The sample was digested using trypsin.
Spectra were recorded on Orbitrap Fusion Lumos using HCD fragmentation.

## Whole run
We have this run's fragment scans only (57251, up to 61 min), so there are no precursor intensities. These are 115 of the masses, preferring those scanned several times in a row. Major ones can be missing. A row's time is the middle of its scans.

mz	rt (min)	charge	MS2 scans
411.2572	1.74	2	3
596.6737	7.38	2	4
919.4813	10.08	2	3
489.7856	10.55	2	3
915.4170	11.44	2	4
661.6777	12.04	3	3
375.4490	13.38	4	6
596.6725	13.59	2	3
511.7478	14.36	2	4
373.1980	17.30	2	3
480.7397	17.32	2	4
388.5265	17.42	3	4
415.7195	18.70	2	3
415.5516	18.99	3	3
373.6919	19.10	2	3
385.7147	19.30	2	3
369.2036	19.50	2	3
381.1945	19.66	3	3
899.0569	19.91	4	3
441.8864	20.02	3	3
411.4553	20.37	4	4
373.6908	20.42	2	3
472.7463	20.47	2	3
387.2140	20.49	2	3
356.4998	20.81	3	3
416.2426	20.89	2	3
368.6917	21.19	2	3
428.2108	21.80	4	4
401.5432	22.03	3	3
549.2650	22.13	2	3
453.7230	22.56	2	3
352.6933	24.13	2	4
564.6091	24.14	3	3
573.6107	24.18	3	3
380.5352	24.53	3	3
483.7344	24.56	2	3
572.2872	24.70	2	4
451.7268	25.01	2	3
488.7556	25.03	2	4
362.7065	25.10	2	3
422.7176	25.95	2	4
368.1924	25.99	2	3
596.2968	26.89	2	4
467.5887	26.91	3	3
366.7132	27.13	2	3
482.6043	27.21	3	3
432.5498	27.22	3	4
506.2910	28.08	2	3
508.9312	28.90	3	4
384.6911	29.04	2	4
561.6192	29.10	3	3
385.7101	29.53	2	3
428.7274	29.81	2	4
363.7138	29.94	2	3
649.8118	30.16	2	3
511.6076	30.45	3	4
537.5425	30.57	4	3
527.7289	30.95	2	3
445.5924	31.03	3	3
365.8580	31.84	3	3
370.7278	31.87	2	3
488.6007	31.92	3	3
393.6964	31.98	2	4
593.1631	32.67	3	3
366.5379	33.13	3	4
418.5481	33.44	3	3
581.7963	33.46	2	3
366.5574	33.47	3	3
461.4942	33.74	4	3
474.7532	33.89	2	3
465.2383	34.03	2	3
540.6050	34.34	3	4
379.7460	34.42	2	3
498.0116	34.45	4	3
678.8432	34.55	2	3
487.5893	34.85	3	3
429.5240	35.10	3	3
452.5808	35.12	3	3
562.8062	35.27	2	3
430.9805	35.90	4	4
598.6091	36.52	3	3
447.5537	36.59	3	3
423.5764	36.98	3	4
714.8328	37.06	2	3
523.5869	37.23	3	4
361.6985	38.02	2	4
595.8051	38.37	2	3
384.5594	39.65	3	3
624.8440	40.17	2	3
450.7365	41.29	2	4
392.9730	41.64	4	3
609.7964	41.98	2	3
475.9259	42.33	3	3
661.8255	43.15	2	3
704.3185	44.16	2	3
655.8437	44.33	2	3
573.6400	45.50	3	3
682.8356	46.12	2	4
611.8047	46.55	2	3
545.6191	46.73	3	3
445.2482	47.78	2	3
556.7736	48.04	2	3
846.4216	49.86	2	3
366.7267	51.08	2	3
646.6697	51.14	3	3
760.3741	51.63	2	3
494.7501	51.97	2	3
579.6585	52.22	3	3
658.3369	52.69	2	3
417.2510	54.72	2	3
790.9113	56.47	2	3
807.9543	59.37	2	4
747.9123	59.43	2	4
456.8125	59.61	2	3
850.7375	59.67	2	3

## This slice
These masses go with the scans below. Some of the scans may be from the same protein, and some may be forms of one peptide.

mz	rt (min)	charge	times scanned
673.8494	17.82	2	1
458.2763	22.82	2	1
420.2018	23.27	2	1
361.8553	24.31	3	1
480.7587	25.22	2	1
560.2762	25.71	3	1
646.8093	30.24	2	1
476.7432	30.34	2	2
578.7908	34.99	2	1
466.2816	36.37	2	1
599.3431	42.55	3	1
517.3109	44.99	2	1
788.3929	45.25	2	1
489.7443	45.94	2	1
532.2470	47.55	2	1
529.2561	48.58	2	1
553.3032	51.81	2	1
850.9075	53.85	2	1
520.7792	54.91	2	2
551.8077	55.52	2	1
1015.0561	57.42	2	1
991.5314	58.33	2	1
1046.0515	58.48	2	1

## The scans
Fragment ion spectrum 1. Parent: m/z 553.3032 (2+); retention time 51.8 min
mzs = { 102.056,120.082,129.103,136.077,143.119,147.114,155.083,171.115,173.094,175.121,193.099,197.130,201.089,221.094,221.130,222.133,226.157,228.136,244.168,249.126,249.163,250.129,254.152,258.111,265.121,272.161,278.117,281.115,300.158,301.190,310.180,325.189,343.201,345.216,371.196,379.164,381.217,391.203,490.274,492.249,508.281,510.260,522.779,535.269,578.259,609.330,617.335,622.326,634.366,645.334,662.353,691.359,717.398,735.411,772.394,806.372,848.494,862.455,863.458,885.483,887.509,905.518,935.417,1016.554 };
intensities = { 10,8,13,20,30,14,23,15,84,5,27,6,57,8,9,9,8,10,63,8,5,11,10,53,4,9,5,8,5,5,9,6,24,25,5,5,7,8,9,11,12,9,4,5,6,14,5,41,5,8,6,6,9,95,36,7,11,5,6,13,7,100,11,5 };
Peptide call: AEGILNYTPK
Conf.: 0.99
Identified fragments: 102.056 is imm(E); 129.103 is y1-H2O; 136.077 is imm(Y); 143.119 is int GI-CO; 147.114 is y1; 171.115 is int GI; 173.094 is a2; 201.089 is b2; 226.157 is y2-H2O; 228.136 is int LN; 244.168 is y2; 258.111 is b3; 265.121 is int YT; 278.117 is int NY; 300.158 is int EGI; 343.201 is a4; 345.216 is y3; 371.196 is b4; 379.164 is int NYT; 391.203 is int LNY; 490.274 is y4-H2O; 492.249 is int LNYT; 508.281 is y4; 622.326 is y5; 717.398 is y6-H2O; 735.411 is y6; 848.494 is y7; 887.509 is y8-H2O; 905.518 is y8; 1016.554 is y9-H2O

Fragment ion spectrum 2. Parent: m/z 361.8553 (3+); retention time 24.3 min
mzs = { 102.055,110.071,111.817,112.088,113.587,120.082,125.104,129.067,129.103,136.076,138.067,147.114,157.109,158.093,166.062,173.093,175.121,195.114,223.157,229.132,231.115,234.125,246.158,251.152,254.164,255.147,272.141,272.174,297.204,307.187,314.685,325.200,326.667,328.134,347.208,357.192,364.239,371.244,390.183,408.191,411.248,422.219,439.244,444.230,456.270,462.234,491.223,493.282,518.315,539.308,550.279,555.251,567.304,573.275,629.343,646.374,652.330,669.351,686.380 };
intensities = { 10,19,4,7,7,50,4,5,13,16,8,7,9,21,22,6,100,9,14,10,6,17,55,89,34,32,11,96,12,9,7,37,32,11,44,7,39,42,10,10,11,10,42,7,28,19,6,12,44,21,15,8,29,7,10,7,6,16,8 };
Peptide call: IHLEEDTAR
Conf.: 0.99
Identified fragments: 102.055 is imm(E); 110.071 is imm(H); 112.088 is imm(R-NH3); 157.109 is y1-H2O; 158.093 is y1-NH3; 175.121 is y1; 223.157 is a2; 229.132 is y2-NH3; 246.158 is y2; 251.152 is b2; 347.208 is y3; 364.239 is b3; 462.234 is y4; 493.282 is b4

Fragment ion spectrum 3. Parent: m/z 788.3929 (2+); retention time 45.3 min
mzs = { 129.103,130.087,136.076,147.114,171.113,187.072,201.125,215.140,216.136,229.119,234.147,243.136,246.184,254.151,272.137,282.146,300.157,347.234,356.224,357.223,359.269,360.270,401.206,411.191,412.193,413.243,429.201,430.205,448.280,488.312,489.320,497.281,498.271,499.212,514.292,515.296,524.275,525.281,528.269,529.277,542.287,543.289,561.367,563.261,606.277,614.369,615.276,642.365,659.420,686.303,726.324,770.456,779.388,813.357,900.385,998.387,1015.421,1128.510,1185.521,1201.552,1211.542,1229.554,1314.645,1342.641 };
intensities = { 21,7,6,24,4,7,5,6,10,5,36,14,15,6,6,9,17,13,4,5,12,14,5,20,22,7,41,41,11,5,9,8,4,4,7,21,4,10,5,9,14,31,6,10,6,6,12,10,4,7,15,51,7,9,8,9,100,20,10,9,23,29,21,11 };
Peptide call: RDQYYSSDITLSK
Conf.: 0.99
Identified fragments: 129.103 is y1-H2O; 130.087 is y1-NH3; 136.076 is imm(Y); 147.114 is y1; 201.125 is int LS; 215.140 is int IT; 216.136 is y2-H2O; 229.119 is int DI; 234.147 is y2; 272.137 is b2; 347.234 is y3; 448.280 is y4; 499.212 is b8-H2O++; 561.367 is y5; 563.261 is b4; 606.277 is b10-H2O++; 615.276 is b10++; 726.324 is b5; 779.388 is precursor-H2O++; 813.357 is b6; 900.385 is b7; 998.387 is b8-NH3; 1015.421 is b8; 1128.510 is b9; 1201.552 is a10; 1211.542 is b10-H2O; 1229.554 is b10; 1314.645 is a11; 1342.641 is b11

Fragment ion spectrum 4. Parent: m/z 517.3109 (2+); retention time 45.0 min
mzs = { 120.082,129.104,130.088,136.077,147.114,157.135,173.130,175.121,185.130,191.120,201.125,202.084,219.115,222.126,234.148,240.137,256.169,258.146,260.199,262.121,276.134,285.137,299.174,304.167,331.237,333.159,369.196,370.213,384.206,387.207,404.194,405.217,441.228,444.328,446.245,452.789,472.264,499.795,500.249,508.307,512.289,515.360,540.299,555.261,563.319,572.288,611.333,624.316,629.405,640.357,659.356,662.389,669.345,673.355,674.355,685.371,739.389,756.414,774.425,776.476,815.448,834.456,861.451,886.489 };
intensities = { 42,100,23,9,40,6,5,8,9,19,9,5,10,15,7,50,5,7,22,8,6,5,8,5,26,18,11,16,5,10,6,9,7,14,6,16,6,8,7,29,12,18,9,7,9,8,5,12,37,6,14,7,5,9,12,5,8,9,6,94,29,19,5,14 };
Peptide call: EKFNALALK
Conf.: 0.99
Identified fragments: 120.082 is imm(F); 129.104 is y1-H2O; 130.088 is y1-NH3; 147.114 is y1; 157.135 is int AL-CO; 185.130 is int AL; 240.137 is b2-H2O; 256.169 is int ALA; 258.146 is b2; 260.199 is y2; 262.121 is int FN; 299.174 is int NAL; 331.237 is y3; 333.159 is int FNA; 370.213 is int NALA; 387.207 is b3-H2O; 405.217 is b3; 446.245 is int FNAL; 452.789 is y8++; 508.307 is precursor-H2O++; 515.360 is y5; 572.288 is b5-H2O; 629.405 is y6; 685.371 is b6-H2O; 756.414 is b7-H2O; 774.425 is b7; 776.476 is y7

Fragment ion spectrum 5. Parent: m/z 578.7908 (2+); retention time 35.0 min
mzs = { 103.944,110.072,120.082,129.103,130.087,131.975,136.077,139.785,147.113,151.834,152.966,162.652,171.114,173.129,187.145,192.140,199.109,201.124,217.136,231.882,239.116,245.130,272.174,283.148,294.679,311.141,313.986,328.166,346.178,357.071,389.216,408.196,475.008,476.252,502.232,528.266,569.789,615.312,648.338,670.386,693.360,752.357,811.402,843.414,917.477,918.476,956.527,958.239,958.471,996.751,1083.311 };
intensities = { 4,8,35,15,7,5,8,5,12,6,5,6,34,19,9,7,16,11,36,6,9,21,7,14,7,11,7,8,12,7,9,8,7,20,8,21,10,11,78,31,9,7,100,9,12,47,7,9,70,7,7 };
Peptide call: TPFYATSGGQK
Conf.: 0.99
Identified fragments: 120.082 is imm(F); 129.103 is y1-H2O; 130.087 is y1-NH3; 136.077 is imm(Y); 147.113 is y1; 171.114 is a2; 199.109 is b2; 217.136 is int PF-CO; 245.130 is int PF; 283.148 is int FY-CO; 311.141 is int FY; 328.166 is b3-H2O; 346.178 is b3; 389.216 is y4; 408.196 is int PFY; 476.252 is y5; 528.266 is y10++; 569.789 is precursor-H2O++; 648.338 is y7; 811.402 is y8; 958.471 is y9

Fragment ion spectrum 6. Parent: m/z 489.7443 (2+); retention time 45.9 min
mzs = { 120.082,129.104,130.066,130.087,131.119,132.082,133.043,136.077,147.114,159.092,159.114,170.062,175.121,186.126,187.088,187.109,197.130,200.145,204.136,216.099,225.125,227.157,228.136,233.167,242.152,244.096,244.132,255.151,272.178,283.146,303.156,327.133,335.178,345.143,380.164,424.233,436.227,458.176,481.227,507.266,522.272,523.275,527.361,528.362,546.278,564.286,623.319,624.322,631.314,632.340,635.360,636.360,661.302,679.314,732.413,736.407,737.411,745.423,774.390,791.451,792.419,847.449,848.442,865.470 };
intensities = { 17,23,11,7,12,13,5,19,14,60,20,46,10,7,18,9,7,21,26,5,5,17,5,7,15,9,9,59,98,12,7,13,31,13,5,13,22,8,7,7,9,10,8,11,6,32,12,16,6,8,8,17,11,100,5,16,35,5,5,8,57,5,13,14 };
Peptide call: WIDGATMGK
Conf.: 0.99
Identified fragments: 129.104 is y1-H2O; 130.087 is y1-NH3; 147.114 is y1; 159.092 is imm(W); 186.126 is y2-H2O; 187.109 is y2-NH3; 204.136 is y2; 244.096 is int DGA; 272.178 is a2; 335.178 is y3; 345.143 is int DGAT; 436.227 is y4; 481.227 is precursor-NH3++; 507.266 is y5; 546.278 is y6-H2O; 564.286 is y6; 661.302 is y7-H2O; 679.314 is y7; 774.390 is y8-H2O

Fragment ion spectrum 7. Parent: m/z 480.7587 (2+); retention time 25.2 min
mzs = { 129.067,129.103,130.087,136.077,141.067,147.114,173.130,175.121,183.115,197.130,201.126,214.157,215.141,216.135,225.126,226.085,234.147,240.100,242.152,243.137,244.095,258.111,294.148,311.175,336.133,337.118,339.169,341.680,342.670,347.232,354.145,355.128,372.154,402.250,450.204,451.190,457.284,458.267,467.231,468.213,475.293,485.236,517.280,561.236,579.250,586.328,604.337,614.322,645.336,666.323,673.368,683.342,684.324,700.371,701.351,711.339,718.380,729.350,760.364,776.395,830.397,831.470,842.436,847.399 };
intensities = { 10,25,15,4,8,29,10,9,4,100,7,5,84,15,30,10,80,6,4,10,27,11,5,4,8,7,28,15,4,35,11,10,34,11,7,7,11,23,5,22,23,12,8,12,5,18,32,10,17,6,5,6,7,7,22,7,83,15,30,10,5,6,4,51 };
Peptide call: ELNEQISK
Conf.: 0.99
Identified fragments: 129.103 is y1-H2O; 130.087 is y1-NH3; 147.114 is y1; 173.130 is int IS-CO; 183.115 is int IS-H2O; 201.126 is int IS; 214.157 is int QI-CO; 215.141 is a2; 216.135 is y2-H2O; 225.126 is b2-H2O; 226.085 is int NE-H2O; 234.147 is y2; 240.100 is int EQ-H2O; 242.152 is int QI; 243.137 is b2; 244.095 is int NE; 258.111 is int EQ; 339.169 is b3-H2O; 347.232 is y3; 354.145 is int NEQ-H2O; 372.154 is int NEQ; 457.284 is y4-H2O; 458.267 is y4-NH3; 468.213 is b4-H2O; 475.293 is y4; 586.328 is y5-H2O; 604.337 is y5; 700.371 is y6-H2O; 701.351 is y6-NH3; 718.380 is y6; 831.470 is y7

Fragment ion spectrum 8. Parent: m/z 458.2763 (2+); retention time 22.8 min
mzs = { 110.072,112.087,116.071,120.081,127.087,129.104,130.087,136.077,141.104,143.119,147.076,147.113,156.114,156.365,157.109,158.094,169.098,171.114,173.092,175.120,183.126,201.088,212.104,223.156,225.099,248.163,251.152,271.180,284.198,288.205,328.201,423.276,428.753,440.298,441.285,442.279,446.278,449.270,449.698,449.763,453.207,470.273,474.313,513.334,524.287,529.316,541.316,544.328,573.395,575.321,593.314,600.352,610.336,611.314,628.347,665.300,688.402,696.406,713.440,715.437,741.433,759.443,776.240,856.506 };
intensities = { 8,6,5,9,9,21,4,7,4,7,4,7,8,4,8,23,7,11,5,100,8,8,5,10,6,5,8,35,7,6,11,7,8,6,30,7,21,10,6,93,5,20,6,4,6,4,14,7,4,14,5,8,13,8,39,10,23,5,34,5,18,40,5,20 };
Peptide call: RAIEASLR
Conf.: 0.99
Identified fragments: 112.087 is imm(R-NH3); 157.109 is y1-H2O; 158.094 is y1-NH3; 173.092 is int EA-CO; 175.120 is y1; 201.088 is int EA; 271.180 is y2-NH3; 288.205 is y2; 442.279 is a4; 446.278 is y4; 449.270 is precursor-H2O++; 449.763 is precursor-NH3++; 470.273 is b4; 524.287 is b5-NH3; 541.316 is b5; 575.321 is y5; 600.352 is a6; 610.336 is b6-H2O; 611.314 is b6-NH3; 628.347 is b6; 688.402 is y6; 713.440 is a7; 741.433 is b7; 759.443 is y7

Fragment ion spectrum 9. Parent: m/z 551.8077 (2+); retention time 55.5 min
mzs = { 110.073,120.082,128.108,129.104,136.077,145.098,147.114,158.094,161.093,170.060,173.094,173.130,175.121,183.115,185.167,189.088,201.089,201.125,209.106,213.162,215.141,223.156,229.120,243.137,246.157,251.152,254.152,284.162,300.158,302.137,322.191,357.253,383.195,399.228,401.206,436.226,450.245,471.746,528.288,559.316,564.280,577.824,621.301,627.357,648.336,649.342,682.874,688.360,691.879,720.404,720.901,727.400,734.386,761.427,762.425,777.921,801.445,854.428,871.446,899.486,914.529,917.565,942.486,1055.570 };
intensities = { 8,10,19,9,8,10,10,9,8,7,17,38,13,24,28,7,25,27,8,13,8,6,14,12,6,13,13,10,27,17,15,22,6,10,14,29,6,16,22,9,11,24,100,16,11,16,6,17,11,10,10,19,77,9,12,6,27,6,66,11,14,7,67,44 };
Peptide call: TSLLESDPLK
Conf.: 0.90
Identified fragments: 129.104 is y1-H2O; 147.114 is y1; 161.093 is a2; 189.088 is b2; 284.162 is b3-H2O; 357.253 is y3; 559.316 is y5; 688.360 is y6; 801.445 is y7; 914.529 is y8

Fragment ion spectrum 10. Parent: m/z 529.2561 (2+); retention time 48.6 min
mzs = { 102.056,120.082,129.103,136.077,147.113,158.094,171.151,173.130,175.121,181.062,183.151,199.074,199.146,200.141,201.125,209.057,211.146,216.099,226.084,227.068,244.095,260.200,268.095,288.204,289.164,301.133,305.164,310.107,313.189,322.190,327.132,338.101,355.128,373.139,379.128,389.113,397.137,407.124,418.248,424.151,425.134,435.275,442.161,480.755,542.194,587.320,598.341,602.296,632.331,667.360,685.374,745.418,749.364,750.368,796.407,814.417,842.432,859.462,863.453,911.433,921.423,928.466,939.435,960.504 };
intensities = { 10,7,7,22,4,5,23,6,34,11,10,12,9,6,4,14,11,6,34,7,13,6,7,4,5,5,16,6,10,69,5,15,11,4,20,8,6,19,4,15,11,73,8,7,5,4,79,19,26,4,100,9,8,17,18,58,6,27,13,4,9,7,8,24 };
Peptide call: ENESYIFR
Conf.: 0.99
Identified fragments: 102.056 is a1; 120.082 is imm(F); 136.077 is imm(Y); 158.094 is y1-NH3; 175.121 is y1; 216.099 is a2; 226.084 is b2-H2O; 227.068 is b2-NH3; 244.095 is b2; 305.164 is y2-NH3; 322.190 is y2; 355.128 is b3-H2O; 373.139 is b3; 418.248 is y3-NH3; 435.275 is y3; 442.161 is b4-H2O; 598.341 is y4; 667.360 is y5-H2O; 685.374 is y5; 796.407 is y6-H2O; 814.417 is y6; 911.433 is y7-NH3; 928.466 is y7

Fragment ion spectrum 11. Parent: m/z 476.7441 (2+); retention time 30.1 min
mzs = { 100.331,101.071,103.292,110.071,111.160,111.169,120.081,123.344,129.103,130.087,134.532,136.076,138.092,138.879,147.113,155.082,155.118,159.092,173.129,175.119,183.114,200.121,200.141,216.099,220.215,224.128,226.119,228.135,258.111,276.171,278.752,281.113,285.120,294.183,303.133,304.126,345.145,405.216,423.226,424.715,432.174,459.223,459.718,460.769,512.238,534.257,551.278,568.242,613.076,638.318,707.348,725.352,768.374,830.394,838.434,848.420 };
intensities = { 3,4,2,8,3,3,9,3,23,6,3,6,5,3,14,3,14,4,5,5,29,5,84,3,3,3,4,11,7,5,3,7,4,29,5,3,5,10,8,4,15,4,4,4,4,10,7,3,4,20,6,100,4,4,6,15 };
Peptide call: NLSSQEFK
Conf.: 0.99
Identified fragments: 101.071 is imm(Q); 120.081 is imm(F); 129.103 is y1-H2O; 130.087 is y1-NH3; 147.113 is y1; 200.141 is a2; 216.099 is int SQ; 228.135 is b2; 258.111 is int QE; 276.171 is y2-H2O; 285.120 is int SSQ-H2O; 294.183 is y2; 303.133 is int SSQ; 345.145 is int SQE; 405.216 is y3-H2O; 423.226 is y3; 432.174 is int SSQE; 534.257 is y4-NH3; 638.318 is y5; 725.352 is y6; 838.434 is y7

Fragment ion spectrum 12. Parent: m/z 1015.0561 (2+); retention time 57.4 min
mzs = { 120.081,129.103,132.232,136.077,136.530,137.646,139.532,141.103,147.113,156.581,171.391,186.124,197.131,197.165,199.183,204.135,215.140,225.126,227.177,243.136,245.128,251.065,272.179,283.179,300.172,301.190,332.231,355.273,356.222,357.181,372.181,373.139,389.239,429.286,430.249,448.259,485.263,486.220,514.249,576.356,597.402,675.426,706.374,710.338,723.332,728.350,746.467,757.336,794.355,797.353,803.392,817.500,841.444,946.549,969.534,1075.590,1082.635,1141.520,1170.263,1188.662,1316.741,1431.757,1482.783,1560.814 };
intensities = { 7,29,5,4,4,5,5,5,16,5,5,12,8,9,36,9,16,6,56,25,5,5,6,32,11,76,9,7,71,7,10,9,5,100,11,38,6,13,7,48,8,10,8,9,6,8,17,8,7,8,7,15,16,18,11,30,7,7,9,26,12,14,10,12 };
Peptide call: LLEIEDQLEEAAVFPGKK
Conf.: 0.99
Identified fragments: 120.081 is imm(F); 129.103 is y1-H2O; 147.113 is y1; 186.124 is int GK; 199.183 is a2; 215.140 is int LE-CO; 225.126 is int LE-H2O; 227.177 is b2; 243.136 is int LE; 245.128 is int FP; 283.179 is int PGK; 332.231 is y3; 356.222 is b3; 357.181 is int DQL; 372.181 is int EIE; 373.139 is int EDQ; 429.286 is y4; 430.249 is int FPGK; 485.263 is int LEIE; 576.356 is y5; 675.426 is y6; 746.467 is y7; 817.500 is y8; 841.444 is b7; 946.549 is y9; 1075.590 is y10; 1188.662 is y11; 1316.741 is y12; 1431.757 is y13; 1560.814 is y14

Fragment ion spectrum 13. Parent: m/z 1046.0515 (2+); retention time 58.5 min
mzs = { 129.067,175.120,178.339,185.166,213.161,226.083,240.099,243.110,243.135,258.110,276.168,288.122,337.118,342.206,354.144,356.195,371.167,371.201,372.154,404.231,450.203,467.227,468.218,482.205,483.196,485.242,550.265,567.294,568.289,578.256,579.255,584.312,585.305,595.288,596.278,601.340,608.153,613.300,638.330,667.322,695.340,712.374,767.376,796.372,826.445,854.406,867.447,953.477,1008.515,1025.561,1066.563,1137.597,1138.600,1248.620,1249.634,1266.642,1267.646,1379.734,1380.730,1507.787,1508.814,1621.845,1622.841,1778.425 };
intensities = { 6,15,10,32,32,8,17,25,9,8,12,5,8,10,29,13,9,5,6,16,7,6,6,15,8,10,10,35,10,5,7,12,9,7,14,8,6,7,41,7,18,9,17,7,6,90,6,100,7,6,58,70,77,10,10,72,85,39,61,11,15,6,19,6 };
Peptide call: VLEQNQLEAIVSEAYQTR
Conf.: 0.99
Identified fragments: 175.120 is y1; 185.166 is a2; 213.161 is b2; 240.099 is int EQ-H2O; 243.110 is int QN; 243.135 is int LE; 258.110 is int EQ; 276.168 is y2; 288.122 is int SEA; 342.206 is b3; 354.144 is int EQN-H2O; 356.195 is int NQL; 372.154 is int EQN; 404.231 is y3; 485.242 is int LEQN; 550.265 is y4-NH3; 567.294 is y4; 584.312 is b5; 638.330 is y5; 695.340 is b6-NH3; 712.374 is b6; 767.376 is y6; 854.406 is y7; 953.477 is y8; 1008.515 is b9-NH3; 1066.563 is y9; 1137.597 is y10; 1138.600 is y10 isotope; 1248.620 is y11-H2O; 1249.634 is y11-NH3; 1266.642 is y11; 1267.646 is y11 isotope; 1379.734 is y12; 1380.730 is y12 isotope; 1507.787 is y13; 1621.845 is y14

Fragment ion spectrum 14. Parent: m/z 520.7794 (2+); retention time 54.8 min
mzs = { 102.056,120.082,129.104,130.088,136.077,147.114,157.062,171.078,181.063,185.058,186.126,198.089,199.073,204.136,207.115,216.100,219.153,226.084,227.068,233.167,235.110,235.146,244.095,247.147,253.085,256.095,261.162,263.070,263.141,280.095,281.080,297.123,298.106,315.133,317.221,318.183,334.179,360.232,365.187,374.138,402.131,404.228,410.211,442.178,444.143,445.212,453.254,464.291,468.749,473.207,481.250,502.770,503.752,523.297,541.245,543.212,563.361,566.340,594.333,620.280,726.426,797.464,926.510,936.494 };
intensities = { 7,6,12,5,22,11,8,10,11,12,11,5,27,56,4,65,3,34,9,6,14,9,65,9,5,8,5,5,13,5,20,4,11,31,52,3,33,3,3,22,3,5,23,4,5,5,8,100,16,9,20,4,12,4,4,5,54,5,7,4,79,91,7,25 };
Peptide call: NEAYVFLGK
Conf.: 0.99
Identified fragments: 102.056 is imm(E); 120.082 is imm(F); 129.104 is y1-H2O; 130.088 is y1-NH3; 136.077 is imm(Y); 147.114 is y1; 186.126 is y2-H2O; 204.136 is y2; 207.115 is int AY-CO; 216.100 is a2; 219.153 is int VF-CO; 226.084 is b2-H2O; 227.068 is b2-NH3; 233.167 is int FL-CO; 235.110 is int AY; 235.146 is int YV-CO; 244.095 is b2; 247.147 is int VF; 261.162 is int FL; 263.141 is int YV; 297.123 is b3-H2O; 298.106 is b3-NH3; 315.133 is b3; 317.221 is y3; 318.183 is int FLG; 334.179 is int AYV; 360.232 is int VFL; 410.211 is int YVF; 464.291 is y4; 481.250 is int AYVF; 523.297 is int YVFL; 563.361 is y5; 726.426 is y6; 797.464 is y7; 926.510 is y8

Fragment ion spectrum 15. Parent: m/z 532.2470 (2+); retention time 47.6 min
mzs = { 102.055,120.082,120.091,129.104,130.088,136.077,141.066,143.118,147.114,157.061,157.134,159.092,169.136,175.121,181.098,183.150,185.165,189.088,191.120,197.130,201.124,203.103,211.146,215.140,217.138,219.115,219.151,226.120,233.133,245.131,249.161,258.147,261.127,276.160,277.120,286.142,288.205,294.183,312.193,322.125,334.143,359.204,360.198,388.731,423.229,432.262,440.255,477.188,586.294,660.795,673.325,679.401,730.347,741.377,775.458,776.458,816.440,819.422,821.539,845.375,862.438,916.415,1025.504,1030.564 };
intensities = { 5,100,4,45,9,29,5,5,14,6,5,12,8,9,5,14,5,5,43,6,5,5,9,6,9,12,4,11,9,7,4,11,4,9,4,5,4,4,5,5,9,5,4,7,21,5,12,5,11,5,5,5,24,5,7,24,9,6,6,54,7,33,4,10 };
Peptide call: FADGSYFEK
Conf.: 0.99
Identified fragments: 102.055 is imm(E); 120.082 is imm(F); 129.104 is y1-H2O; 130.088 is y1-NH3; 136.077 is imm(Y); 147.114 is y1; 191.120 is a2; 219.115 is b2; 258.147 is y2-H2O; 276.160 is y2; 277.120 is int FE; 334.143 is b3; 423.229 is y3; 586.294 is y4; 673.325 is y5; 730.347 is y6; 845.375 is y7; 916.415 is y8

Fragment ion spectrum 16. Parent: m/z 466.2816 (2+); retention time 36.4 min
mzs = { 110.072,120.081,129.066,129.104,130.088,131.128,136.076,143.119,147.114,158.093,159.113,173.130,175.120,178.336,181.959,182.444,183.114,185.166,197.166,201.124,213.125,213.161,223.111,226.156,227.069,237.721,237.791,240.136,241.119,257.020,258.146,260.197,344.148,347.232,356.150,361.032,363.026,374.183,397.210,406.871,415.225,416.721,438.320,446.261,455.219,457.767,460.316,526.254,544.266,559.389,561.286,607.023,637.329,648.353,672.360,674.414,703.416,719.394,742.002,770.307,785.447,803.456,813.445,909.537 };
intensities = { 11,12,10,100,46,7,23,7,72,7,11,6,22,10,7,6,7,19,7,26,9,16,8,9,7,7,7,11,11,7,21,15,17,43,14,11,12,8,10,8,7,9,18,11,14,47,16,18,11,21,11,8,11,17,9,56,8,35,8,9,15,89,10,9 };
Peptide call: KEDVLSLK
Conf.: 0.99
Identified fragments: 129.104 is y1-H2O; 130.088 is y1-NH3; 147.114 is y1; 173.130 is int LS-CO; 183.114 is int LS-H2O; 185.166 is int VL-CO; 201.124 is int LS; 213.161 is int VL; 240.136 is b2-H2O; 241.119 is b2-NH3; 258.146 is b2; 260.197 is y2; 344.148 is int EDV; 347.232 is y3; 356.150 is b3-NH3; 415.225 is int DVLS; 455.219 is b4-NH3; 457.767 is precursor-NH3++; 460.316 is y4; 559.389 is y5; 672.360 is b6; 674.414 is y6; 785.447 is b7; 803.456 is y7

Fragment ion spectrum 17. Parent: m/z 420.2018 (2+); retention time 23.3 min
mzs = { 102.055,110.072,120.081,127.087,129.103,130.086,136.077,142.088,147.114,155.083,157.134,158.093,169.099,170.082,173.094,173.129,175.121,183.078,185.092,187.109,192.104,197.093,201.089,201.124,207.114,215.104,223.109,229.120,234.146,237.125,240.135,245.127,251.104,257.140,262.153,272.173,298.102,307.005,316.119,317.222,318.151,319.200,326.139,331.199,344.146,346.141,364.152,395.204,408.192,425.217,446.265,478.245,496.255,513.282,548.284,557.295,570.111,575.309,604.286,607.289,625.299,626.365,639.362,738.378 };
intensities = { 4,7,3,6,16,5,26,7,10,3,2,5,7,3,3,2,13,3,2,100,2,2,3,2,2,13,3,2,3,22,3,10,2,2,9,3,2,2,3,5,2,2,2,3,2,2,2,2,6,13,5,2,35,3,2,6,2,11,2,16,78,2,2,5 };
Peptide call: DVEAYSR
Conf.: 0.99
Identified fragments: 102.055 is imm(E); 136.077 is imm(Y); 158.093 is y1-NH3; 173.094 is int EA-CO; 175.121 is y1; 183.078 is int EA-H2O; 187.109 is a2; 197.093 is b2-H2O; 201.089 is int EA; 201.124 is int VE-CO; 215.104 is b2; 223.109 is int YS-CO; 229.120 is int VE; 245.127 is y2-NH3; 251.104 is int YS; 262.153 is y2; 326.139 is b3-H2O; 344.146 is b3; 346.141 is int EAY-H2O; 364.152 is int EAY; 408.192 is y3-NH3; 425.217 is y3; 478.245 is y4-H2O; 496.255 is y4; 607.289 is y5-H2O; 625.299 is y5

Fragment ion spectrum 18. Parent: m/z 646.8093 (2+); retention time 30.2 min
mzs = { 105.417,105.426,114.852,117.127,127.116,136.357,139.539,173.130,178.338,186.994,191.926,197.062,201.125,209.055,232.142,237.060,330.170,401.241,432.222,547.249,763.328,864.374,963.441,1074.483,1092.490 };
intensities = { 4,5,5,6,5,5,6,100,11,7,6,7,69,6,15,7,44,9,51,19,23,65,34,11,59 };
Peptide call: TVEVTDTDAEGR
Conf.: 0.99
Identified fragments: 173.130 is a2; 201.125 is b2; 232.142 is y2; 330.170 is b3; 432.222 is y4; 547.249 is y5; 763.328 is y7; 864.374 is y8; 963.441 is y9; 1074.483 is y10-H2O; 1092.490 is y10

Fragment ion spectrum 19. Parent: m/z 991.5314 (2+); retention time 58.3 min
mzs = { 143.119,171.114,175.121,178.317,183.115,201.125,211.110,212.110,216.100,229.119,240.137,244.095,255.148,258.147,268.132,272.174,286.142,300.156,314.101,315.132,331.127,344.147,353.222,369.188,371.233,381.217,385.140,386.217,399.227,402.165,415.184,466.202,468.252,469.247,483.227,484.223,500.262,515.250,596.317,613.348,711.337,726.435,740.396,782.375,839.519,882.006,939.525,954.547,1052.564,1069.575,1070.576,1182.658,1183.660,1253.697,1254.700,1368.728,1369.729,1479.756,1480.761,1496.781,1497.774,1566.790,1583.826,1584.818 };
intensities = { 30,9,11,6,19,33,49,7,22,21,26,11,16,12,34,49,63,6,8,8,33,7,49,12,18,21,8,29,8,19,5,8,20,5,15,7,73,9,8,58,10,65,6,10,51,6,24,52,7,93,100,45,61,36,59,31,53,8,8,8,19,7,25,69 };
Peptide call: EVGISQDAIDDILINNPR
Conf.: 0.90
Identified fragments: 143.119 is int GI-CO; 171.114 is int GI; 175.121 is y1; 201.125 is a2; 211.110 is b2-H2O; 212.110 is b2-H2O isotope; 216.100 is int SQ; 229.119 is b2; 244.095 is int QD; 255.148 is y2-NH3; 258.147 is a3; 268.132 is b3-H2O; 272.174 is y2; 286.142 is b3; 300.156 is int DAI; 315.132 is int QDA; 331.127 is int SQD; 344.147 is int IDD; 369.188 is y3-NH3; 371.233 is a4; 381.217 is b4-H2O; 386.217 is y3; 399.227 is b4; 402.165 is int SQDA; 415.184 is int DAID; 468.252 is b5-H2O; 500.262 is y4; 596.317 is y5-NH3; 613.348 is y5; 711.337 is b7-H2O; 726.435 is y6; 782.375 is b8-H2O; 839.519 is y7; 954.547 is y8; 1069.575 is y9; 1070.576 is y9 isotope; 1182.658 is y10; 1183.660 is y10 isotope; 1253.697 is y11; 1368.728 is y12; 1479.756 is y13-NH3; 1480.761 is y13-NH3 isotope; 1496.781 is y13; 1566.790 is y14-NH3; 1583.826 is y14

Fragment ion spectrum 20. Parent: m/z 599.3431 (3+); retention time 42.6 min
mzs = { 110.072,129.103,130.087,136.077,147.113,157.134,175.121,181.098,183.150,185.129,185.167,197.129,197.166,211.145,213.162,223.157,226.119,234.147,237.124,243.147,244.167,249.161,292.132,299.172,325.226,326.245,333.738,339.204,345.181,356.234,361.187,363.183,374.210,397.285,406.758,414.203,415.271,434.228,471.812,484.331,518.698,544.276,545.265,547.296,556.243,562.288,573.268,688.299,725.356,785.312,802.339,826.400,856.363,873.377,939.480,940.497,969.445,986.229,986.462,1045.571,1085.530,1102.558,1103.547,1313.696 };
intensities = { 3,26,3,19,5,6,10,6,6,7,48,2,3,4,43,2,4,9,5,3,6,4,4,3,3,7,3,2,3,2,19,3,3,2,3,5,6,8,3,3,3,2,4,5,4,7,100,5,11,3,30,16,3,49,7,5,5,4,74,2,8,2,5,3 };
Peptide call: KINKPIYLTYQAESK
Conf.: 0.95
Identified fragments: 129.103 is y1-H2O; 130.087 is y1-NH3; 136.077 is imm(Y); 147.113 is y1; 234.147 is y2; 339.204 is b3-NH3; 345.181 is y3-H2O; 356.234 is b3; 363.183 is y3; 434.228 is y4; 484.331 is b4; 544.276 is y5-H2O; 545.265 is y5-NH3; 562.288 is y5; 725.356 is y6; 826.400 is y7; 939.480 is y8; 1085.530 is y9-NH3; 1102.558 is y9
Probably co-isolated: IVLANDPDADR [z=2] - 175.121 is y1; 213.162 is b2; 326.245 is b3; 361.187 is y3; 397.285 is b4; 573.268 is y5; 688.299 is y6; 802.339 is y7; 873.377 is y8; 986.462 is y9

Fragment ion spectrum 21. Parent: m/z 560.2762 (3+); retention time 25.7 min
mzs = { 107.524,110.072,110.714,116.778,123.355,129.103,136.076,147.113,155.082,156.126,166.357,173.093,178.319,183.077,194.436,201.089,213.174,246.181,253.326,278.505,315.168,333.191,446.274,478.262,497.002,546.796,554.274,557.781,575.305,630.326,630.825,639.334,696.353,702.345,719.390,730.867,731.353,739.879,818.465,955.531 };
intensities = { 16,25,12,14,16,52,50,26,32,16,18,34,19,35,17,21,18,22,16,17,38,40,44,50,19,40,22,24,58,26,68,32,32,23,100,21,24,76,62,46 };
Peptide call: EASNQGHHVC(cam)ILTGR
Conf.: 0.99
Identified fragments: 110.072 is imm(H); 173.093 is a2; 183.077 is b2-H2O; 201.089 is b2; 333.191 is y3; 446.274 is y4; 478.262 is y8++; 546.796 is y9++; 554.274 is precursor-H2O+++; 575.305 is y10++; 630.326 is y11-H2O++; 630.825 is y11-NH3++; 639.334 is y11++; 696.353 is y12++; 719.390 is y6; 730.867 is y13-H2O++; 731.353 is y13-NH3++; 739.879 is y13++; 818.465 is y7; 955.531 is y8

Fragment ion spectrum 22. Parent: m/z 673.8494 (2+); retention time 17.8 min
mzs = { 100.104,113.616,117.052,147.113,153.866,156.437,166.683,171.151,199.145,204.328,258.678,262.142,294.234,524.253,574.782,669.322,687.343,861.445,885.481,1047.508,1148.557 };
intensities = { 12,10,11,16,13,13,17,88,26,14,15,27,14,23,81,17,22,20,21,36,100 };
Peptide call: VVTGEGDKVAEDK
Conf.: 0.99
Identified fragments: 147.113 is y1; 171.151 is a2; 199.145 is b2; 262.142 is y2; 524.253 is y10++; 574.782 is y11++; 861.445 is y8; 885.481 is b9; 1047.508 is y10; 1148.557 is y11

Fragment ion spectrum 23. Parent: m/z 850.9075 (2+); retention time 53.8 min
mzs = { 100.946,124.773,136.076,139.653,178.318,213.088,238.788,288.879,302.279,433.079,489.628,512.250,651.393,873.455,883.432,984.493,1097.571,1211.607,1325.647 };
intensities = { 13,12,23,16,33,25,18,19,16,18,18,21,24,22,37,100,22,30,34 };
Peptide call: DPYNNITNSGISYSR
Conf.: 0.99
Identified fragments: 136.076 is imm(Y); 213.088 is b2; 512.250 is y4; 883.432 is y8; 984.493 is y9; 1097.571 is y10; 1211.607 is y11; 1325.647 is y12

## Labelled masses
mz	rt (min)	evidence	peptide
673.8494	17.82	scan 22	VVTGEGDKVAEDK
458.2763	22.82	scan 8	RAIEASLR
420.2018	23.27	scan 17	DVEAYSR
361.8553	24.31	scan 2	IHLEEDTAR
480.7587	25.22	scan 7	ELNEQISK
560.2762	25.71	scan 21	EASNQGHHVC(cam)ILTGR
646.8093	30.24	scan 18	TVEVTDTDAEGR
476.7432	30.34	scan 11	NLSSQEFK
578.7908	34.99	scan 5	TPFYATSGGQK
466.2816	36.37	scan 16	KEDVLSLK
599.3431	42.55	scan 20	KINKPIYLTYQAESK
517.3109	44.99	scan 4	EKFNALALK
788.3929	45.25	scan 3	RDQYYSSDITLSK
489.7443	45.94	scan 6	WIDGATMGK
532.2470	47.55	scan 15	FADGSYFEK
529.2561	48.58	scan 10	ENESYIFR
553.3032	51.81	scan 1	AEGILNYTPK
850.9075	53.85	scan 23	DPYNNITNSGISYSR
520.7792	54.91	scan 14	NEAYVFLGK
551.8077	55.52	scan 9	TSLLESDPLK
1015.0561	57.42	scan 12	LLEIEDQLEEAAVFPGKK
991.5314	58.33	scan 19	EVGISQDAIDDILINNPR
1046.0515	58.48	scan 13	VLEQNQLEAIVSEAYQTR